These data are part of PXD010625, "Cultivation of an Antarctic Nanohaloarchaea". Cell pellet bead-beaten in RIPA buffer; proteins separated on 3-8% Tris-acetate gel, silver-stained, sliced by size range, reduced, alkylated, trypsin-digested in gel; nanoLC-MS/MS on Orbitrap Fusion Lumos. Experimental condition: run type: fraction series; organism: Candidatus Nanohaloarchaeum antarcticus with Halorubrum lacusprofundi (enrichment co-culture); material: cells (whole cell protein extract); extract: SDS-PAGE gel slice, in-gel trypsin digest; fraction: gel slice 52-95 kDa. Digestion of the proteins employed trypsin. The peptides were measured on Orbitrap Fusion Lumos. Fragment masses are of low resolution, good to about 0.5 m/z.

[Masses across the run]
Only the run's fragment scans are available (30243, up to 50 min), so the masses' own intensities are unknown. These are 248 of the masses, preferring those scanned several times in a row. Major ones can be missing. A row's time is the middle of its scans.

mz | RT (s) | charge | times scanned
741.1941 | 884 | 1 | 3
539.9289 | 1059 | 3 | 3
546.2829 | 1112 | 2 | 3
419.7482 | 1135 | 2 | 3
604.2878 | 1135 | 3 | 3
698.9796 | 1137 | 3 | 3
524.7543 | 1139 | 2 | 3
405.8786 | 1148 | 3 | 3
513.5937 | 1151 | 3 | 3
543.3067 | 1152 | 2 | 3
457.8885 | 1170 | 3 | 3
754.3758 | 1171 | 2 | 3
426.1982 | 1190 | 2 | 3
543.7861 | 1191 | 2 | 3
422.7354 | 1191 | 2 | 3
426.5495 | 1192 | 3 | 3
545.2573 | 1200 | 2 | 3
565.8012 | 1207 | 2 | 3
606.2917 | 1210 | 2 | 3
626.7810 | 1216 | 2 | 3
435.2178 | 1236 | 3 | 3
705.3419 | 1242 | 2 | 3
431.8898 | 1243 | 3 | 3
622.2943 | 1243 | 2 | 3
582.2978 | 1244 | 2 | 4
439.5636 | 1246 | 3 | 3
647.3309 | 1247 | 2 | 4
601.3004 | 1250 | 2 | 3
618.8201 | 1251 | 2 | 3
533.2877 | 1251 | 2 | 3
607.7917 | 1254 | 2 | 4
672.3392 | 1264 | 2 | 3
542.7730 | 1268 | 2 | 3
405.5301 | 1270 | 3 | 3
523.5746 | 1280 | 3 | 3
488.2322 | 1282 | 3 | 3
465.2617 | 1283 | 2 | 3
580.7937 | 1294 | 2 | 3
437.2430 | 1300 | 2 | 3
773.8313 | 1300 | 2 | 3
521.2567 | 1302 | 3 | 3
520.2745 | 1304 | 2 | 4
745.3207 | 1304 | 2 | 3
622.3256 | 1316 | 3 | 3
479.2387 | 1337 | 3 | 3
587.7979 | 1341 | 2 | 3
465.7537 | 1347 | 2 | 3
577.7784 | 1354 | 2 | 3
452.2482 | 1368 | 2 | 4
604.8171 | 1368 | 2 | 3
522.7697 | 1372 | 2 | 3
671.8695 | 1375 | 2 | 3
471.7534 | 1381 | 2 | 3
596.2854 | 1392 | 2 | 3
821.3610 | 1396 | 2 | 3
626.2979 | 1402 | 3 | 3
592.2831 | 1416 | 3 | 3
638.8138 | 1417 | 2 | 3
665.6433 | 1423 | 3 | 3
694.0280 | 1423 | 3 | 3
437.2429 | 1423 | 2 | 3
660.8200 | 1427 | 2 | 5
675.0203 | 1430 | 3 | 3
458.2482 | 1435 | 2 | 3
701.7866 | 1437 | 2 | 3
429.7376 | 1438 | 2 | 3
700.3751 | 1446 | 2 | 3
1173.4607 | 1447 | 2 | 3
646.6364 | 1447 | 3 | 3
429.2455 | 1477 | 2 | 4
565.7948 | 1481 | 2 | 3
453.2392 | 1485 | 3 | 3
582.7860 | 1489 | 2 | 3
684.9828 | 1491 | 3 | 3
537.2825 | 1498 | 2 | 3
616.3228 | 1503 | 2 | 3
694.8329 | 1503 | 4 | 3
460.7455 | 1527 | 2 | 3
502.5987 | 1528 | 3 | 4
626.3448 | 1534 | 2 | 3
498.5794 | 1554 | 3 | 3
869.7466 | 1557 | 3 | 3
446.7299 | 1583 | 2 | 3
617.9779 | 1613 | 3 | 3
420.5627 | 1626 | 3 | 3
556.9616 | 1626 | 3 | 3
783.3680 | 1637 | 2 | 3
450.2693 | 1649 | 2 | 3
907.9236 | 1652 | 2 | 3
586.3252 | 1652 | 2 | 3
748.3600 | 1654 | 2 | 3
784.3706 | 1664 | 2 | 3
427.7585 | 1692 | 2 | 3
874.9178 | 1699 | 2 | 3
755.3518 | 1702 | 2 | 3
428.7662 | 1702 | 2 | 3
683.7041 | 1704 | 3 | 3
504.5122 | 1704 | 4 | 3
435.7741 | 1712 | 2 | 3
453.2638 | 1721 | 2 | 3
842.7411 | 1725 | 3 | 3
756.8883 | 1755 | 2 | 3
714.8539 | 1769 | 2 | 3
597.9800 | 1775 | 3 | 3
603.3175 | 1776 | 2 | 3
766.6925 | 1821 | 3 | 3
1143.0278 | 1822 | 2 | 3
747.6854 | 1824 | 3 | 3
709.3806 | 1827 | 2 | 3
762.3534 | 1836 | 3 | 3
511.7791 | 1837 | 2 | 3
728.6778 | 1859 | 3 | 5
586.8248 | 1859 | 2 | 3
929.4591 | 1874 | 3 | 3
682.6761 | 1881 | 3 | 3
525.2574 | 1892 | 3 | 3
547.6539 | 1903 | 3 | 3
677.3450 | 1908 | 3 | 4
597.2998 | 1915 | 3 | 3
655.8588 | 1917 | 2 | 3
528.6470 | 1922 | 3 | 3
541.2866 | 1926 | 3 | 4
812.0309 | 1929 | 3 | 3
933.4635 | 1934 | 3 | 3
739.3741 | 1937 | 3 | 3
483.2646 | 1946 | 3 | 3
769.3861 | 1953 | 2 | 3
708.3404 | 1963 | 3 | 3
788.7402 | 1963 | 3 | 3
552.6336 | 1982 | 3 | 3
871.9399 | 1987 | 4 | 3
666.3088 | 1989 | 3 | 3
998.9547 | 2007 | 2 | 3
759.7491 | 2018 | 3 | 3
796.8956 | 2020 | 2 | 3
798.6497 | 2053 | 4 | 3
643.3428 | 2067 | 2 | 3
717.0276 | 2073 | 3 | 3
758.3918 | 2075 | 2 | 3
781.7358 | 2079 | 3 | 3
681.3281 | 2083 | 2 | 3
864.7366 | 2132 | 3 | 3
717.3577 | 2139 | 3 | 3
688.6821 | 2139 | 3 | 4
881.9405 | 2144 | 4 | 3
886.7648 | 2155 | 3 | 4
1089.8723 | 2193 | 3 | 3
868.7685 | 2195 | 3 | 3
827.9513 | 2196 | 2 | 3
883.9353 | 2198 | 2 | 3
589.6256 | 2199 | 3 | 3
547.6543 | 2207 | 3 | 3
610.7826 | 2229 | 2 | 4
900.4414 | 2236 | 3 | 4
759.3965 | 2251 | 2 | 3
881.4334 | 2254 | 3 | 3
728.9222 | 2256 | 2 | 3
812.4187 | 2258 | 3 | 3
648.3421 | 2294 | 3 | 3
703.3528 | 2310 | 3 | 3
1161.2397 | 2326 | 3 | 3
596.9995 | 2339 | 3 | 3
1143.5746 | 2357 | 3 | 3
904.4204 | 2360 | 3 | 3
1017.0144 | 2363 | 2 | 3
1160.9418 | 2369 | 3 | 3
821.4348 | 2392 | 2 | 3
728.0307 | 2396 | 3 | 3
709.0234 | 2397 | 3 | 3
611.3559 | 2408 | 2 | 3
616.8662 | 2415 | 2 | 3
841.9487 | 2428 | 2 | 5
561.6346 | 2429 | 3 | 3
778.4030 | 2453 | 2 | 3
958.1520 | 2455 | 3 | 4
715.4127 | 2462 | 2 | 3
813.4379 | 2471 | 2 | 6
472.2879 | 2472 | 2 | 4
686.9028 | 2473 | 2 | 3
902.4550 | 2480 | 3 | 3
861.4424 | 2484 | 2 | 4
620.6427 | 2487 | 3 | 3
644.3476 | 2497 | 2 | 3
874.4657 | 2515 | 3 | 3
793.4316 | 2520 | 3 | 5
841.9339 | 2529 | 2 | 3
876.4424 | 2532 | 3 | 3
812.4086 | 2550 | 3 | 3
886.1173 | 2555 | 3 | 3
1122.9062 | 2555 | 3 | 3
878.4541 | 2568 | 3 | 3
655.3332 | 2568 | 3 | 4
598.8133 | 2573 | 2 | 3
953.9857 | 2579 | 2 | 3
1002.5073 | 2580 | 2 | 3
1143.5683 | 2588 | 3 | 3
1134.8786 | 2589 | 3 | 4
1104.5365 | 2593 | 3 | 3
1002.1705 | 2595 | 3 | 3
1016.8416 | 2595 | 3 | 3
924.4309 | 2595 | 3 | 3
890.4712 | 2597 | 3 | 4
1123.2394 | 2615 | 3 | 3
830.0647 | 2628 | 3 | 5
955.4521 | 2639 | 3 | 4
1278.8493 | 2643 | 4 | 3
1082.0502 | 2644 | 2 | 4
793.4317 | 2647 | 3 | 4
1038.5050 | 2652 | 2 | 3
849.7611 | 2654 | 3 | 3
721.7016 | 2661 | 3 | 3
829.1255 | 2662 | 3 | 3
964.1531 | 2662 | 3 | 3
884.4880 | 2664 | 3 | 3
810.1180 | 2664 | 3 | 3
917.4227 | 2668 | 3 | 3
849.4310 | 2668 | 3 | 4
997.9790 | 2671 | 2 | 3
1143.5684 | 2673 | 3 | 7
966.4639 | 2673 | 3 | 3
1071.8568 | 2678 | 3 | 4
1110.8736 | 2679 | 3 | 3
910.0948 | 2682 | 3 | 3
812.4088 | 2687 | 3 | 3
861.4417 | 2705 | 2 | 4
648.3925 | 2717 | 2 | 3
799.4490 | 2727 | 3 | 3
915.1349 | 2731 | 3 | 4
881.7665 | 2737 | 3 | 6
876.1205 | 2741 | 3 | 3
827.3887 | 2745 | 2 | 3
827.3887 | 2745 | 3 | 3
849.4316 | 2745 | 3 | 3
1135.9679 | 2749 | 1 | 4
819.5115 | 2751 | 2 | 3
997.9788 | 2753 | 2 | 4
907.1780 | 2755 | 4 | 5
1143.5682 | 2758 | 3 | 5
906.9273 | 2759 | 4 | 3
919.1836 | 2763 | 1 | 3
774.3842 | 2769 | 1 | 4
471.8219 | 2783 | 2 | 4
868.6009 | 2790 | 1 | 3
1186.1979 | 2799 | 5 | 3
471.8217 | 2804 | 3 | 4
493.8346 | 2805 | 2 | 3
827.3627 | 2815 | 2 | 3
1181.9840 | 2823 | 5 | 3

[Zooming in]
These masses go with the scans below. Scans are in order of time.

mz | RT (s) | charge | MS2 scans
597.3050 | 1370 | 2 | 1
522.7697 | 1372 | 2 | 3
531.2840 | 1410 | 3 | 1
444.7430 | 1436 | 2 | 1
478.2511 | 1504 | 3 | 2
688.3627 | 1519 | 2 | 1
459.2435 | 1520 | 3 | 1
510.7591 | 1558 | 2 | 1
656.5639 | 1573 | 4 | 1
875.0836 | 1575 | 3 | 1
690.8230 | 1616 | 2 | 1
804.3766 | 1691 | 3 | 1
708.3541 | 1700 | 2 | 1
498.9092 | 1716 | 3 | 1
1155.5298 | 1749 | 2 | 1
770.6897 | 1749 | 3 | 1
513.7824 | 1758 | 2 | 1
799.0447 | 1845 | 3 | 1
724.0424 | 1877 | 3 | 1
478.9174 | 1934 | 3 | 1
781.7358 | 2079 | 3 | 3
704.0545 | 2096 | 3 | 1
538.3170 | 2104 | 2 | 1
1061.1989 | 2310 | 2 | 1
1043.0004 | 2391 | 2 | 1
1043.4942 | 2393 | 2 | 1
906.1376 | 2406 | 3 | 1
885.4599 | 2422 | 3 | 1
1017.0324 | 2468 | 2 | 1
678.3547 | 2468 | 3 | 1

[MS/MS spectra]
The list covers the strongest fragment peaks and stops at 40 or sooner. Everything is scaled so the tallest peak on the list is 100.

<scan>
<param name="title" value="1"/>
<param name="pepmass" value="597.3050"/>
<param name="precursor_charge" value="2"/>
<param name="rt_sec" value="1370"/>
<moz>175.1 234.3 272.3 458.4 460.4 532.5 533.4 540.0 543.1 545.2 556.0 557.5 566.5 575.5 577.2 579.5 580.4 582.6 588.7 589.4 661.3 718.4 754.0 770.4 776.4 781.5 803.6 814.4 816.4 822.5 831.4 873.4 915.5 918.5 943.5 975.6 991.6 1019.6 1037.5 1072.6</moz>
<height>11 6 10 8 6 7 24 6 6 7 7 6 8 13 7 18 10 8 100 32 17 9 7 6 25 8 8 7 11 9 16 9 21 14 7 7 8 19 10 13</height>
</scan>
Candidate peptides:
* NFRNEGLSTR (very strong)
Assignments: y1 175.1 | a2 234.3 | b4 532.5 | y5 533.4 | precursor-H2O²⁺ 588.7 | b5 661.3 | b6 718.4 | y7 776.4 | b7-NH3 814.4 | b7 831.4 | y8-NH3 915.5 | b8 918.5 | a9 991.6 | b9 1019.6

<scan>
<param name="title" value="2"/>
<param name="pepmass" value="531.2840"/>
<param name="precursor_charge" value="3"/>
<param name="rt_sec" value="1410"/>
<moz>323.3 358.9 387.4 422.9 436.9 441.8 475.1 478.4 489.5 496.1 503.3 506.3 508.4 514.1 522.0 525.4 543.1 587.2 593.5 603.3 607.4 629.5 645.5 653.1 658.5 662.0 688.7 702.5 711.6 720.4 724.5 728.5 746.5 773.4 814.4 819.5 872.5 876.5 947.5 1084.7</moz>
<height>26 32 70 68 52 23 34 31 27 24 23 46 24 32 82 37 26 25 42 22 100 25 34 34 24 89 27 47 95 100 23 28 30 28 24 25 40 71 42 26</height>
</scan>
Candidate peptides:
* GIVHTHAGVLTQC[Carbamidomethyl]AK (very strong)
Assignments: b6²⁺ 323.3 | b7²⁺ 358.9 | b8²⁺ 387.4 | b9²⁺ 436.9 | y12³⁺ 441.8 | y4 506.3 | b5 508.4 | precursor-H2O³⁺ 525.4 | y10²⁺ 543.1 | y11²⁺ 593.5 | y5 607.4 | b6 645.5 | y12²⁺ 662.0 | y13²⁺ 711.6 | y6 720.4 | b8 773.4 | y7 819.5 | b9 872.5 | y8 876.5 | y9 947.5 | y10 1084.7

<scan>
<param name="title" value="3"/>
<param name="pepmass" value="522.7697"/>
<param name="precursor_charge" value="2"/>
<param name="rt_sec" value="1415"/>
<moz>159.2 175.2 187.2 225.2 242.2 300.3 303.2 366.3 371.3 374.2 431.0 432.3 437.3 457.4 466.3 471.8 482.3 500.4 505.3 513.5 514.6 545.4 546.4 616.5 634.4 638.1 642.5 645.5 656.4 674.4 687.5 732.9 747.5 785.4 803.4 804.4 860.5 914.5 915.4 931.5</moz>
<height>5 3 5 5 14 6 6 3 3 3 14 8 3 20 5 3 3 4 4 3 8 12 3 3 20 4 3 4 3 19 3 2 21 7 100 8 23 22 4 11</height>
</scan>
Candidate peptides:
* IQEEELQR (strong)
Assignments: y1 175.2 | b2-NH3 225.2 | b2 242.2 | y2 303.2 | b3 371.3 | y7-H2O²⁺ 457.4 | y7²⁺ 466.3 | b4-H2O 482.3 | b4 500.4 | y4 545.4 | y4 13C 546.4 | y5-H2O 656.4 | y5 674.4 | y6-H2O 785.4 | y6 803.4 | y6 13C 804.4 | y7-NH3 914.5 | y7-NH3 13C 915.4 | y7 931.5

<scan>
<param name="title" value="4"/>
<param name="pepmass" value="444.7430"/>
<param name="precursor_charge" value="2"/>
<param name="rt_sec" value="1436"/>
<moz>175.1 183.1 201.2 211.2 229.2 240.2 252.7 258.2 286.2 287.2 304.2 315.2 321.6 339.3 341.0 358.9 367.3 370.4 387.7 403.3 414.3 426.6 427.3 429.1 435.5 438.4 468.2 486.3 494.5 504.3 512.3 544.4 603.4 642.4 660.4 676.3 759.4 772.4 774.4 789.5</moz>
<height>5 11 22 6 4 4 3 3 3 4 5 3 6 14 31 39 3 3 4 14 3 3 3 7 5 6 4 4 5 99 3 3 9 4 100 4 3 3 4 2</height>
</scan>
Candidate peptides:
* EVGVTVER (very strong)
Assignments: y1 175.1 | a2 201.2 | b2-H2O 211.2 | b2 229.2 | y4²⁺ 252.7 | a3 258.2 | y2-NH3 287.2 | y2 304.2 | b4-H2O 367.3 | y3 403.3 | b5-H2O 468.2 | y4 504.3 | y5 603.4 | y6-H2O 642.4 | y6 660.4 | y7 759.4

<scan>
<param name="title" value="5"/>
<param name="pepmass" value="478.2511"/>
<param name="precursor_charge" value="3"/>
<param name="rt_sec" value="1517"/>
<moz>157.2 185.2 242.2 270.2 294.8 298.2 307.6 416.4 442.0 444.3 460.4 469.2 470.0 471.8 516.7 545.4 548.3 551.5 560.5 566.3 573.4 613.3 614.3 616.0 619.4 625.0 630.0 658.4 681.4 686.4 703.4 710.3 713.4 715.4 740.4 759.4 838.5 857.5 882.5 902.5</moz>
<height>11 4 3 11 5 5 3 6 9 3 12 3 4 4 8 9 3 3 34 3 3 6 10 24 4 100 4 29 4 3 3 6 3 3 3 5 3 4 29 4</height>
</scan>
Candidate peptides:
* AIESLSED[Carbamidomethyl]TVRR (weak)
Assignments: a2 or y1-H2O 157.2 | b2 185.2 | y7²⁺ 460.4 | y8²⁺ 516.7 | y9²⁺ 560.5 | y10-H2O²⁺ 616.0 | y10²⁺ 625.0 | b11²⁺ 630.0 | y11²⁺ 681.4 | y5-NH3 686.4 | y5 703.4

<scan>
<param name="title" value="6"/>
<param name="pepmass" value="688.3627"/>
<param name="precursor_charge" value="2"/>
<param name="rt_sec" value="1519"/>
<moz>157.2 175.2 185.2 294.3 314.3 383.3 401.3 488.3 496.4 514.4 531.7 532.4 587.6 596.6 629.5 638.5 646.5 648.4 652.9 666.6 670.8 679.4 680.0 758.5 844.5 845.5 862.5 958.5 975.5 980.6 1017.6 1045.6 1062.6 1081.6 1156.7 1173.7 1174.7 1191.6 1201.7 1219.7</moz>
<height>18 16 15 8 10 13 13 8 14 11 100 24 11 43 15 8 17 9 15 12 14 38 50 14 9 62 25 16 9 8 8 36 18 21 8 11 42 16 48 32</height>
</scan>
Candidate peptides:
* AIESLSEDTVRR (very strong)
Assignments: a2 or y1-H2O 157.2 | y1 175.2 | b2 185.2 | b3 or y2-NH3 314.3 | b4-H2O 383.3 | b4 401.3 | y8²⁺ 488.3 | b5-H2O 496.4 | b5 514.4 | y9²⁺ 531.7 | y10²⁺ 596.6 | y5-NH3 629.5 | y5 646.5 | y11²⁺ 652.9 | precursor-H2O²⁺ 679.4 | y6-NH3 758.5 | y7-H2O 844.5 | b8 845.5 | y7 862.5 | y8-NH3 958.5 | y8 975.5 | a10 1017.6 | b10 1045.6 | y9 1062.6 | y10-H2O 1173.7 | y10-NH3 1174.7 | y10 1191.6 | b11 1201.7

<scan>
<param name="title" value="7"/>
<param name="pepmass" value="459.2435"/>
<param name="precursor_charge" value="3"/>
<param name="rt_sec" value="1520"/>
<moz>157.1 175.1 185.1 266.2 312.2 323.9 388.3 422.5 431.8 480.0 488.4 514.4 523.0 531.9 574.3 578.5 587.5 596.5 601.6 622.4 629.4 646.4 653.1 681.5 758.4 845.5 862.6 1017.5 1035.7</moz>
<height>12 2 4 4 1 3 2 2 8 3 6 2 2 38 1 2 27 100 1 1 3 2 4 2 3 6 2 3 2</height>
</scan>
The same neutral mass as scan 6, in a different charge state and at about the same time. Shared peaks include scan 6's b2, y1, y5, y8²⁺, y9²⁺, y10²⁺ and y11²⁺.
Candidate peptides:
* AIESLSEDTVRR (very strong)
Assignments: y1-H2O or a2 157.1 | y1 175.1 | b2 185.1 | y4²⁺ 266.2 | y5²⁺ 323.9 | y7²⁺ 431.8 | y8²⁺ 488.4 | y9²⁺ 531.9 | y10-H2O²⁺ 587.5 | y10²⁺ 596.5 | y5-NH3 629.4 | y5 646.4 | y11²⁺ 653.1 | y6-NH3 758.4 | a10 1017.5

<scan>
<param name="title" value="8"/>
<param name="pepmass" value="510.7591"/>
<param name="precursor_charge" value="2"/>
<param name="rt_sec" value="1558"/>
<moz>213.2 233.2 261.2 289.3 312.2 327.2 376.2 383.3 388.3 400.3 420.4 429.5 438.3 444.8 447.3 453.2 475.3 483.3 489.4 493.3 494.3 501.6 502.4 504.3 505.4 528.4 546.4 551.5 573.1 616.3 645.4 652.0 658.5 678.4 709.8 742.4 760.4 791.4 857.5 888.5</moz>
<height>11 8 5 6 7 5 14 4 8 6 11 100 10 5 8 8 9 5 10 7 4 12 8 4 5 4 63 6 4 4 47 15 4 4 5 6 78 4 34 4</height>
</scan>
Candidate peptides:
* YPDVGTVGGR (very strong)
Assignments: a2 233.2 | b2 261.2 | y3 289.3 | b3 376.2 | y4 388.3 | y9-H2O²⁺ 420.4 | y9²⁺ 429.5 | a4 447.3 | b4 475.3 | y5 489.4 | precursor-H2O²⁺ 501.6 | a5 504.3 | y6-H2O 528.4 | y6 546.4 | b6-NH3 616.3 | y7 645.4 | y8-H2O 742.4 | y8 760.4 | y9 857.5

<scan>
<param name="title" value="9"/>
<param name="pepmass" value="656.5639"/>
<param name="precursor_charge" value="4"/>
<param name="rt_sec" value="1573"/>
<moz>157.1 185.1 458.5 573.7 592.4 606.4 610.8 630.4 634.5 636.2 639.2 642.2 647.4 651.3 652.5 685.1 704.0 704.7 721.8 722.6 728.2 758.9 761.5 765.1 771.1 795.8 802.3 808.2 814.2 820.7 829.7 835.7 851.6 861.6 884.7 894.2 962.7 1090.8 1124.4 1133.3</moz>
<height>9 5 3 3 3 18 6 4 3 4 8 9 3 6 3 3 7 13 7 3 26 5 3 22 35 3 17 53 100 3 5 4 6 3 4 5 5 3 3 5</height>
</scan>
Candidate peptides:
* ALEEAGEHEQAEEVADRADEIRR (very strong)
Assignments: a2 or y1-H2O 157.1 | b2 185.1 | y16³⁺ 642.2 | y17³⁺ 685.1 | y20³⁺ 771.1 | y21³⁺ 814.2 | y14²⁺ 829.7 | y22³⁺ 851.6 | y15²⁺ 894.2 | y16²⁺ 962.7

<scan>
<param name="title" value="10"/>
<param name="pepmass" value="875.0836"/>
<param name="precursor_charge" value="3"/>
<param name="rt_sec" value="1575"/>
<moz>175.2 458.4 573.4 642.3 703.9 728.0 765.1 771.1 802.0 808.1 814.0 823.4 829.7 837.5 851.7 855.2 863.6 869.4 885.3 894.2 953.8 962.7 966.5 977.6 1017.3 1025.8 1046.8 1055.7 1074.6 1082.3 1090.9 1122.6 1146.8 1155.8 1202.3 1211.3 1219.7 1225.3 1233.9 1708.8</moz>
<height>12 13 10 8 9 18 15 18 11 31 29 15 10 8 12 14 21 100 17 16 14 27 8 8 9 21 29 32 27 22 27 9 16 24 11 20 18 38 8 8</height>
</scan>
The same neutral mass as scan 9, in a different charge state and at about the same time. The peaks in common include scan 9's y14²⁺, y15²⁺, y16²⁺, y16³⁺, y20³⁺, y21³⁺ and y22³⁺.
Candidate peptides:
* ALEEAGEHEQAEEVADRADEIRR (very strong)
Assignments: y1 175.2 | y7²⁺ 458.4 | y4 573.4 | y16³⁺ 642.3 | y19³⁺ 728.0 | y20³⁺ 771.1 | y21-H2O³⁺ or y21-NH3³⁺ 808.1 | y21³⁺ 814.0 | y14²⁺ 829.7 | b8 837.5 | y22³⁺ 851.7 | b16²⁺ 855.2 | precursor-H2O³⁺ 869.4 | y15²⁺ 894.2 | y16²⁺ 962.7 | b9 966.5 | b19-H2O²⁺ or b19-NH3²⁺ 1017.3 | b19²⁺ 1025.8 | y18-H2O²⁺ 1046.8 | y18²⁺ 1055.7 | y19-H2O²⁺ or b20-NH3²⁺ 1082.3 | b20²⁺ or y19²⁺ 1090.9 | y20-H2O²⁺ or b21²⁺ 1146.8 | y20²⁺ 1155.8 | y21-H2O²⁺ 1211.3 | b22²⁺ 1225.3 | b16 1708.8

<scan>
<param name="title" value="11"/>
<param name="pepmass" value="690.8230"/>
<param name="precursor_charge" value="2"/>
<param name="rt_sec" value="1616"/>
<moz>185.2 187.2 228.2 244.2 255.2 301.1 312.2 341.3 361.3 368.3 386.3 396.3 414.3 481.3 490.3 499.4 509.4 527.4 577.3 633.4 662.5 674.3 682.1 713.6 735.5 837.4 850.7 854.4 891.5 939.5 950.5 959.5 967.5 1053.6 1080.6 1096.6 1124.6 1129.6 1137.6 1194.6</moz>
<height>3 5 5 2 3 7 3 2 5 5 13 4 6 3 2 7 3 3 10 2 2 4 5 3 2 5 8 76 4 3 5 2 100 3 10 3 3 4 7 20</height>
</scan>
Candidate peptides:
* GEGGILYNSEGER (very strong)
Assignments: b2 187.2 | b3 244.2 | b4 301.1 | y3 361.3 | a5 386.3 | b5-H2O 396.3 | b5 414.3 | y4 490.3 | a6 499.4 | b6-H2O 509.4 | b6 527.4 | y5 577.3 | y6-NH3 674.3 | y7-NH3 837.4 | y7 854.4 | b9 891.5 | y8-NH3 950.5 | y8 967.5 | y9 1080.6 | y10 1137.6 | y11 1194.6

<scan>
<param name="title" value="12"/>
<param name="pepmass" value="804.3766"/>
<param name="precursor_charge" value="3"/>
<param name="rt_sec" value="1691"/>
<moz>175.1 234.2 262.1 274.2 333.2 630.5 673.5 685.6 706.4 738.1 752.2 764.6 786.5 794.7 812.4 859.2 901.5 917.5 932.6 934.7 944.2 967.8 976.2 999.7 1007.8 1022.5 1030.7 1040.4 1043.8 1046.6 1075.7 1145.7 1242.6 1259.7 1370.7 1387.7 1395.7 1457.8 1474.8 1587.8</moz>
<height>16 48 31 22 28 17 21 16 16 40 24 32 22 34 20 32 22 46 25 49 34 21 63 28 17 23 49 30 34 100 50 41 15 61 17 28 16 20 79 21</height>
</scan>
Candidate peptides:
* NFAQSM[Oxidation]ELSQNVEDEQELKR (very strong)
Assignments: y1 175.1 | a2 234.2 | b2 262.1 | b3 333.2 | y10²⁺ 630.5 | y5 673.5 | y11-H2O²⁺ 685.6 | y12²⁺ 738.1 | y13²⁺ 794.7 | y14²⁺ 859.2 | y7 917.5 | y15²⁺ 932.6 | y16²⁺ 976.2 | y17²⁺ 1040.4 | y8 1046.6 | y18²⁺ 1075.7 | y9 1145.7 | y10-NH3 1242.6 | y10 1259.7 | y11-NH3 1370.7 | y11 1387.7 | y12-NH3 1457.8 | y12 1474.8 | y13 1587.8

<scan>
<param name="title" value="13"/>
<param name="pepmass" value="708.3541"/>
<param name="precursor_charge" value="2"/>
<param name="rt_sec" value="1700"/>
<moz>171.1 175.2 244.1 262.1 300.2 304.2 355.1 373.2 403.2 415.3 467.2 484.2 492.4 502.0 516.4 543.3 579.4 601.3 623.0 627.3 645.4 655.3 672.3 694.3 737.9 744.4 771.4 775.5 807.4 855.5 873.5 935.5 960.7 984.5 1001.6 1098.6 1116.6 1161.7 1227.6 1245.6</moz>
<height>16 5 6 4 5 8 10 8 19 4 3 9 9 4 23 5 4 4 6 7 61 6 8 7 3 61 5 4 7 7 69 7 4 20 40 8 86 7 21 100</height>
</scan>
Candidate peptides:
* AVEDQEVEIVER (very strong)
Assignments: b2 171.1 | y1 175.2 | b3 300.2 | y2 304.2 | y6²⁺ 373.2 | y3 403.2 | b4 415.3 | y8-H2O²⁺ 492.4 | y4 516.4 | b5 543.3 | y5-H2O 627.3 | y5 645.4 | b6-NH3 655.3 | b6 672.3 | y6 744.4 | b7 771.4 | y7-H2O 855.5 | y7 873.5 | y8-NH3 984.5 | y8 1001.6 | y9-H2O 1098.6 | y9 1116.6 | y10-H2O 1227.6 | y10 1245.6

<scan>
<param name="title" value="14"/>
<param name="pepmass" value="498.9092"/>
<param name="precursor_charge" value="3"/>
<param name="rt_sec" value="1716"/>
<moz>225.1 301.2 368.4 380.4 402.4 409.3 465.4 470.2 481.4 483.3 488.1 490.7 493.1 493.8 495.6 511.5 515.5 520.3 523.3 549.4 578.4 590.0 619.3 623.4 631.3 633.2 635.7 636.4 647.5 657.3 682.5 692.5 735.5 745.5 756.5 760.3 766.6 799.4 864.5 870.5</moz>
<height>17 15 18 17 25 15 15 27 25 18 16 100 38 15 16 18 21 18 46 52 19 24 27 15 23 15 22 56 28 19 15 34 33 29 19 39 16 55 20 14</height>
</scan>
Candidate peptides:
* SHDYQEWFVKR (very strong)
Assignments: b2 225.1 | y5²⁺ 368.4 | y3 402.4 | y10³⁺ 470.2 | precursor-H2O³⁺ 493.1 | y4 549.4 | y8²⁺ 578.4 | b5 631.3 | y5 735.5 | b6 760.3 | y6 864.5

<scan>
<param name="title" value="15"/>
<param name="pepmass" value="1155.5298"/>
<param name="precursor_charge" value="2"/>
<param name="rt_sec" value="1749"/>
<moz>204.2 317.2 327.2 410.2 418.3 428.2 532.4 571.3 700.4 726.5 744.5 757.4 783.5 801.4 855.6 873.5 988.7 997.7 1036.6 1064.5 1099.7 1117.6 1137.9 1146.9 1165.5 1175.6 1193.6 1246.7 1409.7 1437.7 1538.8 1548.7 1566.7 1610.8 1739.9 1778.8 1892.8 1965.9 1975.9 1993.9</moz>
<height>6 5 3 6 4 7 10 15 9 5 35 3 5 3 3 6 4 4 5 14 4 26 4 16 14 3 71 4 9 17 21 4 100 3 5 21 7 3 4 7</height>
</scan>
Candidate peptides:
* VREADEGSGYEPFEPDNTIGK (very strong)
Assignments: y2 204.2 | y3 317.2 | y4 418.3 | a4 428.2 | y5 532.4 | b5 571.3 | b6 700.4 | y7-H2O 726.5 | y7 744.5 | b7 757.4 | y8-H2O 855.6 | b18²⁺ 997.7 | a10 1036.6 | b10 1064.5 | y10-H2O 1099.7 | y10 1117.6 | precursor-H2O²⁺ 1146.9 | a11 1165.5 | b11-H2O 1175.6 | b11 1193.6 | y11 1246.7 | y12 1409.7 | b13 1437.7 | a14 1538.8 | b14-H2O 1548.7 | b14 1566.7 | y15 1610.8 | y16 1739.9 | b16 1778.8 | b17 1892.8 | a18 1965.9 | b18-H2O 1975.9 | b18 1993.9

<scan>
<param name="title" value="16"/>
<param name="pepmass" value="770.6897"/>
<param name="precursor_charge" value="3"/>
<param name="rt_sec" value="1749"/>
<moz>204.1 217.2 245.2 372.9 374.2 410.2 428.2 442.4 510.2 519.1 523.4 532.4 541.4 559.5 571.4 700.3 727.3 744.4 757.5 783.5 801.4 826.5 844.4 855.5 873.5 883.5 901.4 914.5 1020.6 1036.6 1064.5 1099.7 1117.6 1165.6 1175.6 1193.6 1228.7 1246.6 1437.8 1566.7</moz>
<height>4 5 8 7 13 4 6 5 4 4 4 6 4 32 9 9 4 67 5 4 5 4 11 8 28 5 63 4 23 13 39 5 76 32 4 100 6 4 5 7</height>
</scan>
The same neutral mass as scan 15, at another charge and at about the same time. Recurring here: scan 15's b11, b13, b14, y2, y5, y7, y10 and y11.
Candidate peptides:
* VREADEGSGYEPFEPDNTIGK (very strong)
Assignments: y2 204.1 | y7²⁺ 372.9 | y5 532.4 | y10²⁺ 559.5 | b5 571.4 | b6 700.3 | y7-NH3 727.3 | y7 744.4 | b7 757.5 | b8-H2O 826.5 | b8 844.4 | y8-H2O 855.5 | y8 873.5 | b9-H2O 883.5 | b9 901.4 | y9 1020.6 | a10 1036.6 | b10 1064.5 | y10-H2O 1099.7 | y10 1117.6 | b11-H2O 1175.6 | b11 1193.6 | y11-H2O 1228.7 | y11 1246.6 | b13 1437.8 | b14 1566.7

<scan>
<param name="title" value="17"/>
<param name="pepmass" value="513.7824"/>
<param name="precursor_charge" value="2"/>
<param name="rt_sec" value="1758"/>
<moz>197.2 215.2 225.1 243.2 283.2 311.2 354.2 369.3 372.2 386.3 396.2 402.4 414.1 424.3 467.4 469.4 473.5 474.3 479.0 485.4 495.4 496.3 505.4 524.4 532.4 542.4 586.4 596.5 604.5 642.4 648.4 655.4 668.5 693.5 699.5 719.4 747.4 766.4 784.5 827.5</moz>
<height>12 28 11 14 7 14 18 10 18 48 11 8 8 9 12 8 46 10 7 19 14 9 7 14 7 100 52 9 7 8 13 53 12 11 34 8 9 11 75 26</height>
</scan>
Candidate peptides:
* EIEIGVPNR (very strong)
Assignments: a2 215.2 | b2-H2O 225.1 | b2 243.2 | b3-H2O 354.2 | y3-NH3 369.3 | b3 372.2 | y3 386.3 | y4 or b4 485.4 | b5-H2O 524.4 | y5 542.4 | y6 655.4 | y7-H2O 766.4 | y7 784.5

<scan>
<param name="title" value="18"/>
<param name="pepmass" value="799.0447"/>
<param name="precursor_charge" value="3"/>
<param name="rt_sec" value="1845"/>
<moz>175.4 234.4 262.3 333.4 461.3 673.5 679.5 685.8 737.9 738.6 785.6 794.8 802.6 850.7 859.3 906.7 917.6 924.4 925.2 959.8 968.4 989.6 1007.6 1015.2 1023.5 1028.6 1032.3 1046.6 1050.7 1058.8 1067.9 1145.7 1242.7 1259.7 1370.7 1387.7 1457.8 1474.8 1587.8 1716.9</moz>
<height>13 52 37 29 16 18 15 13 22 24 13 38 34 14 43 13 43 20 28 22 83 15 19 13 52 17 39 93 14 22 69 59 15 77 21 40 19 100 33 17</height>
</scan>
Compared with scan 12, this peptide measures about 16.00 Da lighter. Shared peaks include scan 12's y9, y10, y11, y12, y12²⁺, y13, y13²⁺ and y14²⁺. Moved by the same mass, divided by the ion's charge: that scan's y15²⁺ to 924.4, y16²⁺ to 968.4, y17²⁺ to 1032.3, y18²⁺ to 1067.9.
Candidate peptides:
* NFAQSMELSQNVEDEQELKR (very strong)
Assignments: a2 234.4 | b2 262.3 | b3 333.4 | b4 461.3 | y5 673.5 | b6 679.5 | y11-H2O²⁺ or y11-NH3²⁺ 685.8 | y12²⁺ 737.9 | y13-H2O²⁺ or y6-NH3 785.6 | y13²⁺ 794.8 | y6 802.6 | y14²⁺ 859.3 | y7 917.6 | y15²⁺ 924.4 | y16²⁺ 968.4 | y8-H2O 1028.6 | y17²⁺ 1032.3 | y8 1046.6 | y18-H2O²⁺ 1058.8 | y18²⁺ 1067.9 | y9 1145.7 | y10-NH3 1242.7 | y10 1259.7 | y11-NH3 1370.7 | y11 1387.7 | y12-NH3 1457.8 | y12 1474.8 | y13 1587.8 | y14 1716.9

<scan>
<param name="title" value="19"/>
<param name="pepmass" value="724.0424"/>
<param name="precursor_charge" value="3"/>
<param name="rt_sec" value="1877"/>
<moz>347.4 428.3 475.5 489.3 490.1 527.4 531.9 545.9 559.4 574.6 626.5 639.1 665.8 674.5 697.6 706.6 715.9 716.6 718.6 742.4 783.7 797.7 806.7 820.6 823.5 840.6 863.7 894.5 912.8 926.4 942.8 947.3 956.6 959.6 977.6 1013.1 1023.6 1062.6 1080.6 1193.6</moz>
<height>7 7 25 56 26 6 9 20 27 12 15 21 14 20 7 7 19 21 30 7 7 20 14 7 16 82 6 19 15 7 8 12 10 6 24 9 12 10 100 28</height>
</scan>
Candidate peptides:
* RGVDVVVDHIGEATYPDSLK (very strong)
Assignments: y3 347.4 | b4 428.3 | b9²⁺ 489.3 | b5 527.4 | y10-H2O²⁺ 531.9 | b10²⁺ 545.9 | y5 559.4 | b11²⁺ 574.6 | b6 626.5 | b12²⁺ 639.1 | b13²⁺ 674.5 | a7 697.6 | b14-H2O²⁺ 715.9 | b15-H2O²⁺ 797.7 | b15²⁺ 806.7 | y7 823.5 | b8 840.6 | y8 894.5 | b17²⁺ 912.8 | b18-H2O²⁺ 947.3 | b9-H2O 959.6 | b9 977.6 | y9 1023.6 | y10-H2O 1062.6 | y10 1080.6 | y11 1193.6

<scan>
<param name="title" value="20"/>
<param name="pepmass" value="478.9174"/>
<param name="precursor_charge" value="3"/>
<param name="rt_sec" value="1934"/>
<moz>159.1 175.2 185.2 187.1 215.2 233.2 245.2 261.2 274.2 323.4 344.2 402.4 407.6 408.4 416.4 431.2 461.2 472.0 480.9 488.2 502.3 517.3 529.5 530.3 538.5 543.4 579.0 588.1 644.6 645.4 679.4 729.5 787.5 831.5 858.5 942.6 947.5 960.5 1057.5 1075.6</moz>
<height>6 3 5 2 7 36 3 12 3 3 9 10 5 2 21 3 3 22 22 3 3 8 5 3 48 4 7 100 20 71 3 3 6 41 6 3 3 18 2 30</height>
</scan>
Candidate peptides:
* FLVDEWGADKVR (very strong)
Assignments: imm(W) 159.1 | y1 175.2 | a2 233.2 | b2 261.2 | y2 274.2 | y6²⁺ 323.4 | y3 402.4 | y7²⁺ 416.4 | y8-H2O²⁺ 472.0 | y8²⁺ 480.9 | y4 517.3 | y9²⁺ 538.5 | y10-H2O²⁺ 579.0 | y10²⁺ 588.1 | y11²⁺ 644.6 | y6 645.4 | y7 831.5 | y8-H2O 942.6 | y8 960.5 | y9-H2O 1057.5 | y9 1075.6

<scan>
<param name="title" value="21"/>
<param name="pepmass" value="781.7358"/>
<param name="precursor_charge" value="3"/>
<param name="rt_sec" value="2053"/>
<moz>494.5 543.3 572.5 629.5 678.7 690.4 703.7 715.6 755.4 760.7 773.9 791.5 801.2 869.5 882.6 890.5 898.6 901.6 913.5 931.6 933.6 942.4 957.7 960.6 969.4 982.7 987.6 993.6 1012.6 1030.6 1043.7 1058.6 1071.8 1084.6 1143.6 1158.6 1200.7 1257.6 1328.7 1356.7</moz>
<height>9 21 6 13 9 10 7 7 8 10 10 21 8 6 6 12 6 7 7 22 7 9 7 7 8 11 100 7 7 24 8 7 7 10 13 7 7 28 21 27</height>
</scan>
Candidate peptides:
* VTDDGRDATVLNVPVTFPPSSR (very strong)
Assignments: y9²⁺ 494.5 | y5 543.3 | b11²⁺ 572.5 | b12²⁺ 629.5 | b13²⁺ 678.7 | y6 690.4 | y7 791.5 | y8 890.5 | b9-H2O 913.5 | b9 931.6 | y9 987.6 | b10-H2O 1012.6 | b10 1030.6 | b11 1143.6 | y11 1200.7 | b12 1257.6 | b13 1356.7

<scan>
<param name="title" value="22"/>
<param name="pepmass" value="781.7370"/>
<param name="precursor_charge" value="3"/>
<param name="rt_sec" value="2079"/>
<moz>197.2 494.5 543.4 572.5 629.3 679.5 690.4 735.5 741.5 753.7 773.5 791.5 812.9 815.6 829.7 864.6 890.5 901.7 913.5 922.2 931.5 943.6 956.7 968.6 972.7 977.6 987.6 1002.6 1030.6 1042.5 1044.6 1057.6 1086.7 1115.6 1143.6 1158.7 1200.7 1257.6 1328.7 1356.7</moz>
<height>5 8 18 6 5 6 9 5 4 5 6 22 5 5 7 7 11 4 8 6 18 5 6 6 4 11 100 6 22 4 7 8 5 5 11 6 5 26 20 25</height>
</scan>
The same precursor as scan 21 and at about the same time. Recurring here: scan 21's b13, y5, y6, y7, y8, y9, y9²⁺ and y11.
Candidate peptides:
* VTDDGRDATVLNVPVTFPPSSR (strong)
Assignments: y9²⁺ 494.5 | y5 543.4 | b11²⁺ 572.5 | b12²⁺ 629.3 | y6 690.4 | y7-H2O 773.5 | y7 791.5 | y8 890.5 | b9-H2O 913.5 | b9 931.5 | y9 987.6 | a10 1002.6 | b10 1030.6 | y10 1086.7 | b11 1143.6 | y11 1200.7 | b12 1257.6 | a13 1328.7 | b13 1356.7

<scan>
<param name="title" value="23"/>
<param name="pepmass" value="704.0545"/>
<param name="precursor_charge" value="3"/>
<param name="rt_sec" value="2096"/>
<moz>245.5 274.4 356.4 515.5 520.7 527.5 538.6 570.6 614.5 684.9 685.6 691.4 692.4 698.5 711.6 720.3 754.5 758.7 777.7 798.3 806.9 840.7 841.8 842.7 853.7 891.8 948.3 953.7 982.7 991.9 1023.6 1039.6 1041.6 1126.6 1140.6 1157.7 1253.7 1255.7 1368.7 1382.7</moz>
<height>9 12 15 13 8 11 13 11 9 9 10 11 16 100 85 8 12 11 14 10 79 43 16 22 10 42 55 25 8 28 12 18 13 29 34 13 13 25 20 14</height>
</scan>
Candidate peptides:
* QSLVEDRETVIEPVLNLR (very strong)
Assignments: y6²⁺ 356.4 | y4 515.5 | b10-H2O²⁺ 570.6 | y5 614.5 | b12-H2O²⁺ 691.4 | precursor-H2O³⁺ 698.5 | y6 711.6 | y12²⁺ 720.3 | y13²⁺ 777.7 | y7 840.7 | y7 13C 841.8 | y15²⁺ 891.8 | y16²⁺ 948.3 | y8 953.7 | y17-H2O²⁺ 982.7 | y17²⁺ 991.9 | b10 1157.7

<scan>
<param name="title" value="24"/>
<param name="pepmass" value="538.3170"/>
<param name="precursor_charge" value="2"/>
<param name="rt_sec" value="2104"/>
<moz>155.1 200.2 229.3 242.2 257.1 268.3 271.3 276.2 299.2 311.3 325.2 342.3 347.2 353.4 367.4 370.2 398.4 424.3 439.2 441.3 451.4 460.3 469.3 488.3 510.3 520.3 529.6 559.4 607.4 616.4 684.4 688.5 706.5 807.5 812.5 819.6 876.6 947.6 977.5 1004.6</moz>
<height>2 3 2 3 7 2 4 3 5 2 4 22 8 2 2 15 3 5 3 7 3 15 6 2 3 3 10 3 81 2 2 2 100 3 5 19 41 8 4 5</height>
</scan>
Candidate peptides:
* AGAGLVFLATR (very strong)
Assignments: b3 200.2 | a4 229.3 | b4 257.1 | y2 276.2 | a5 342.3 | y3 347.2 | b5 370.2 | a6 441.3 | y4 460.3 | b6 469.3 | precursor-H2O²⁺ 529.6 | y5 607.4 | b7 616.4 | y6-H2O 688.5 | y6 706.5 | y7 819.6 | y8 876.6 | y9 947.6 | y10 1004.6

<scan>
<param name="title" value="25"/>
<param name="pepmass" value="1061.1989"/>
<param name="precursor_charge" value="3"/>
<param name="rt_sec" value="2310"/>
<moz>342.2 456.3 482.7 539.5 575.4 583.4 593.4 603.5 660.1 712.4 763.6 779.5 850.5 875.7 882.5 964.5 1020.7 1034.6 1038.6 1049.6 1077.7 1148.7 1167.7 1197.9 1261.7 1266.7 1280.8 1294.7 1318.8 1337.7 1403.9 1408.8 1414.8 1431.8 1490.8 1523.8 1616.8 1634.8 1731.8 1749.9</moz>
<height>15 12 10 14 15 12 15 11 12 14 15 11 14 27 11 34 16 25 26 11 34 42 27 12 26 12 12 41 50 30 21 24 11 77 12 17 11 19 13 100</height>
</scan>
Candidate peptides:
* GSAGQAVHAANIALGLPEDAGLEFQGLHPVGSP selected as M+1 (strong)
Assignments: y5 456.3 | b11²⁺ 482.7 | b12²⁺ 539.5 | y6 593.4 | b15²⁺ 660.1 | y8 763.6 | b9 779.5 | b10 850.5 | y17²⁺ 875.7 | b11 964.5 | y10 1038.6 | a12 1049.6 | b12 1077.7 | b13 1148.7 | y11 1167.7 | b14 1261.7 | y12 1280.8 | b27²⁺ 1294.7 | b15 1318.8 | y13 1337.7 | y14 1408.8 | b16-NH3 1414.8 | b16 1431.8 | y15 1523.8 | y16-H2O 1634.8 | y17 1749.9

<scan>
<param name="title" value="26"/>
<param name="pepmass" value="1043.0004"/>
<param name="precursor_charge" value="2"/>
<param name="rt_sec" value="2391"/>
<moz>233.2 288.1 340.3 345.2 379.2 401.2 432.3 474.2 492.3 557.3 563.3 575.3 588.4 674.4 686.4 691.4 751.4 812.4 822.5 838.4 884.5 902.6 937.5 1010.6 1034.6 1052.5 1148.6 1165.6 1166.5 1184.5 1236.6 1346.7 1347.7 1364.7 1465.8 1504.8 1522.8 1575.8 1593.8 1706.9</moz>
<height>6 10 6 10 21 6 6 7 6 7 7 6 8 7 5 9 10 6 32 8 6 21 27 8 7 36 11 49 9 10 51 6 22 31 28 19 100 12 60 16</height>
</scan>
Candidate peptides:
* FAC[Carbamidomethyl]LAGTQAIDDAYNWIR (very strong)
Assignments: y2 288.1 | b3 379.2 | b4-H2O 474.2 | b4 492.3 | b5 563.3 | y4 588.4 | y5 751.4 | y6 822.5 | b9-H2O 902.6 | y7 937.5 | y8 1052.5 | b11 1148.6 | y9 1165.6 | y9 13C 1166.5 | y10 1236.6 | y11-H2O 1346.7 | y11-NH3 1347.7 | y11 1364.7 | y12 1465.8 | y13-H2O 1504.8 | y13 1522.8 | y14-H2O 1575.8 | y14 1593.8 | y15 1706.9

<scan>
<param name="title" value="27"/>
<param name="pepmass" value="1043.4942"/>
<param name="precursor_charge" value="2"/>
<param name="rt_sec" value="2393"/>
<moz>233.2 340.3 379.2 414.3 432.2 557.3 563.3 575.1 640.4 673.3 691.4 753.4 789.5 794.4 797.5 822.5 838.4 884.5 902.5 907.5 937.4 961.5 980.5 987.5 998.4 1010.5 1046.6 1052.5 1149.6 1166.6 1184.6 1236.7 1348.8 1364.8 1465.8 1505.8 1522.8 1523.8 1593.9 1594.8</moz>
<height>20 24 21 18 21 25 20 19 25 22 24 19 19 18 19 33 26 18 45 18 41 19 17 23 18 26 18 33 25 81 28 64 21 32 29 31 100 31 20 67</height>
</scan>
Candidate peptides:
* FAC[Carbamidomethyl]LAGTQAIDDAYNWIR selected as M+1 (very strong)
Assignments: b3 379.2 | b5 563.3 | y14²⁺ 797.5 | y6 822.5 | b9-H2O 902.5 | y7 937.4 | y8 1052.5 | y10 1236.7 | y11 1364.8 | y12 1465.8 | y13-NH3 1505.8 | y13 1522.8 | y13 13C 1523.8 | y14 1593.9

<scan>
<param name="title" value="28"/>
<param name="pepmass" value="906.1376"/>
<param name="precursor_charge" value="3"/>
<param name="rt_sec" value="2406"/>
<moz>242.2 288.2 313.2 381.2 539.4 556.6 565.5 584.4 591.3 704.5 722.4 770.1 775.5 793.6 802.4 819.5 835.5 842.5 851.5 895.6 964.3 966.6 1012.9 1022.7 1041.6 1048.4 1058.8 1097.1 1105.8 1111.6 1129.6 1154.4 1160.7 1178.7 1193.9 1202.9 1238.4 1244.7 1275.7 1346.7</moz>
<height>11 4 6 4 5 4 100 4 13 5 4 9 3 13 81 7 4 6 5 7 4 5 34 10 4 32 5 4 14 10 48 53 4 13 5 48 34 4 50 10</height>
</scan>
Candidate peptides:
* IQAPPDAPLLDLVEDPRAVDC[Carbamidomethyl]E[Methyl]IR (moderate)
* IQAPPDAPLLDLVEDPRAVD[Methyl]C[Carbamidomethyl]EIR (very weak)
Assignments (best match): b2 242.2 | y2 288.2 | b3 313.2 | y9²⁺ 565.5 | y4 591.3 | y20³⁺ 770.1 | y13²⁺ 793.6 | y21³⁺ 802.4 | y16²⁺ 964.3 | y17²⁺ 1012.9 | y18²⁺ 1048.4 | y19²⁺ 1105.8 | y9-H2O 1111.6 | y9 1129.6 | y20²⁺ 1154.4 | y21²⁺ 1202.9 | y22²⁺ 1238.4

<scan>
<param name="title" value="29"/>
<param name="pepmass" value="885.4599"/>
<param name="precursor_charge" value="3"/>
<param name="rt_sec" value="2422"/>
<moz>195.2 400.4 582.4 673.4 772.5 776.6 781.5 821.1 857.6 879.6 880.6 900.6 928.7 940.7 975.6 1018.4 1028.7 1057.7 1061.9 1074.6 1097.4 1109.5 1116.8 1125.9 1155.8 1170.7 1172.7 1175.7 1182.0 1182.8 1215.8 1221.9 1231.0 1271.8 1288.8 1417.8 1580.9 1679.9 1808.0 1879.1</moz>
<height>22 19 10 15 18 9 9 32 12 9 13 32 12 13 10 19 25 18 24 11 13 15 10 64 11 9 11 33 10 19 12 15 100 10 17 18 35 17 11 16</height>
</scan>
Candidate peptides:
* GHPLGASGVAQVYEIFKQVTGDAGPR (very strong)
Assignments: b2 195.2 | y4 400.4 | y7 673.4 | y8 772.5 | b9 776.6 | y24³⁺ 821.1 | precursor-H2O³⁺ 879.6 | y9 900.6 | b11 975.6 | y19²⁺ 1018.4 | y10 1028.7 | b12-NH3 1057.7 | y20²⁺ or b21-H2O²⁺ 1061.9 | b12 1074.6 | y21²⁺ 1097.4 | y22-H2O²⁺ 1116.8 | y22²⁺ 1125.9 | y11 1175.7 | y23²⁺ 1182.0 | y24-H2O²⁺ 1221.9 | y24²⁺ 1231.0 | y12-NH3 1271.8 | y12 1288.8 | y13 1417.8 | y14 1580.9 | y15 1679.9 | y16 1808.0 | y17 1879.1

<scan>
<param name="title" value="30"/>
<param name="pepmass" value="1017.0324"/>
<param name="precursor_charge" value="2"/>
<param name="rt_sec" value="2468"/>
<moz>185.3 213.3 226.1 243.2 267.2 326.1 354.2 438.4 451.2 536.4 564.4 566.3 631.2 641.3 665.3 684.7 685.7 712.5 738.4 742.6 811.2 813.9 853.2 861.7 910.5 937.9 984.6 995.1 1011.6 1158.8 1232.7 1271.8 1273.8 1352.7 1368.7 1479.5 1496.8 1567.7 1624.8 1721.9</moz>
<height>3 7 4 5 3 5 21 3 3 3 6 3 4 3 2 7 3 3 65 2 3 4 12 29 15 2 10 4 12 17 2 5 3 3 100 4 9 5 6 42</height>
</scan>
Candidate peptides:
* VLVPGAQPLFTGDPFFGDR (very strong)
Assignments: a2 185.3 | b2 213.3 | a5 438.4 | y5 641.3 | b7 665.3 | y6 738.4 | y16²⁺ 861.7 | y8 910.5 | y9 1011.6 | y10 1158.8 | y11 1271.8 | y12 1368.7 | y13 1496.8 | y14 1567.7 | y15 1624.8 | y16 1721.9

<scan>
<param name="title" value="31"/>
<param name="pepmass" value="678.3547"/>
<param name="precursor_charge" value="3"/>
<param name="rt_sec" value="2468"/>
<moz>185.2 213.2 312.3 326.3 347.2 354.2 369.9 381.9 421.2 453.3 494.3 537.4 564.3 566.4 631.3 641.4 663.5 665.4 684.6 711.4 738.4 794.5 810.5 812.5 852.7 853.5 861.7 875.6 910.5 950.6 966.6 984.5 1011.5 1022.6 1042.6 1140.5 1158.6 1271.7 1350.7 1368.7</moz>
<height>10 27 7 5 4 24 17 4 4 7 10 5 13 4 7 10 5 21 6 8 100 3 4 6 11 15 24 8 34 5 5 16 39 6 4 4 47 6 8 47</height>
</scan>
The same neutral mass as scan 30, at another charge and at about the same time. Shared peaks include scan 30's y5, y6, y8, y9, y10, y11, y12 and y16²⁺.
Candidate peptides:
* VLVPGAQPLFTGDPFFGDR (very strong)
Assignments: a2 185.2 | b2 213.2 | b3 312.3 | y3 347.2 | y6²⁺ 369.9 | b8²⁺ 381.9 | y4 494.3 | b6 537.4 | y5 641.4 | b7 665.4 | y6 738.4 | y16-H2O²⁺ 852.7 | y7 853.5 | y16²⁺ 861.7 | b9 875.6 | y8 910.5 | y9 1011.5 | b10 1022.6 | y10-H2O 1140.5 | y10 1158.6 | y11 1271.7 | y12-H2O 1350.7 | y12 1368.7

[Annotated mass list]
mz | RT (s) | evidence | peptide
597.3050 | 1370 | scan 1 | NFRNEGLSTR
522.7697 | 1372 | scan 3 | IQEEELQR
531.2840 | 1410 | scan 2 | GIVHTHAGVLTQC[Carbamidomethyl]AK
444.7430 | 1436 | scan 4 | EVGVTVER
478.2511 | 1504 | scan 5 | AIESLSED[Carbamidomethyl]TVRR (only a guess)
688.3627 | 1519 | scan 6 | AIESLSEDTVRR
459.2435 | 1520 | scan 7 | AIESLSEDTVRR
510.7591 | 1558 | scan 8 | YPDVGTVGGR
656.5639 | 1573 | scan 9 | ALEEAGEHEQAEEVADRADEIRR
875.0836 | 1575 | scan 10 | ALEEAGEHEQAEEVADRADEIRR
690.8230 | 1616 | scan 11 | GEGGILYNSEGER
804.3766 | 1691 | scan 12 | NFAQSM[Oxidation]ELSQNVEDEQELKR
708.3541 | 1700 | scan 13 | AVEDQEVEIVER
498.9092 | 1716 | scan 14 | SHDYQEWFVKR
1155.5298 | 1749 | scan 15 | VREADEGSGYEPFEPDNTIGK
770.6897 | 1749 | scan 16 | VREADEGSGYEPFEPDNTIGK
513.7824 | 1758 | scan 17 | EIEIGVPNR
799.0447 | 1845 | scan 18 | NFAQSMELSQNVEDEQELKR
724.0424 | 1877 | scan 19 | RGVDVVVDHIGEATYPDSLK
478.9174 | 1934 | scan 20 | FLVDEWGADKVR
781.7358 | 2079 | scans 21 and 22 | VTDDGRDATVLNVPVTFPPSSR
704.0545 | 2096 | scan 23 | QSLVEDRETVIEPVLNLR
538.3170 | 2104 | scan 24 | AGAGLVFLATR
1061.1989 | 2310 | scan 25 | GSAGQAVHAANIALGLPEDAGLEFQGLHPVGSP selected as M+1
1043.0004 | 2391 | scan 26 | FAC[Carbamidomethyl]LAGTQAIDDAYNWIR
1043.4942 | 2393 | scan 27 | FAC[Carbamidomethyl]LAGTQAIDDAYNWIR selected as M+1
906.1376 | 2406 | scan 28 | IQAPPDAPLLDLVEDPRAVDC[Carbamidomethyl]E[Methyl]IR (site uncertain)
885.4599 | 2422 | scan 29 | GHPLGASGVAQVYEIFKQVTGDAGPR
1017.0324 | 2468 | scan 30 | VLVPGAQPLFTGDPFFGDR
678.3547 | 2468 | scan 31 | VLVPGAQPLFTGDPFFGDR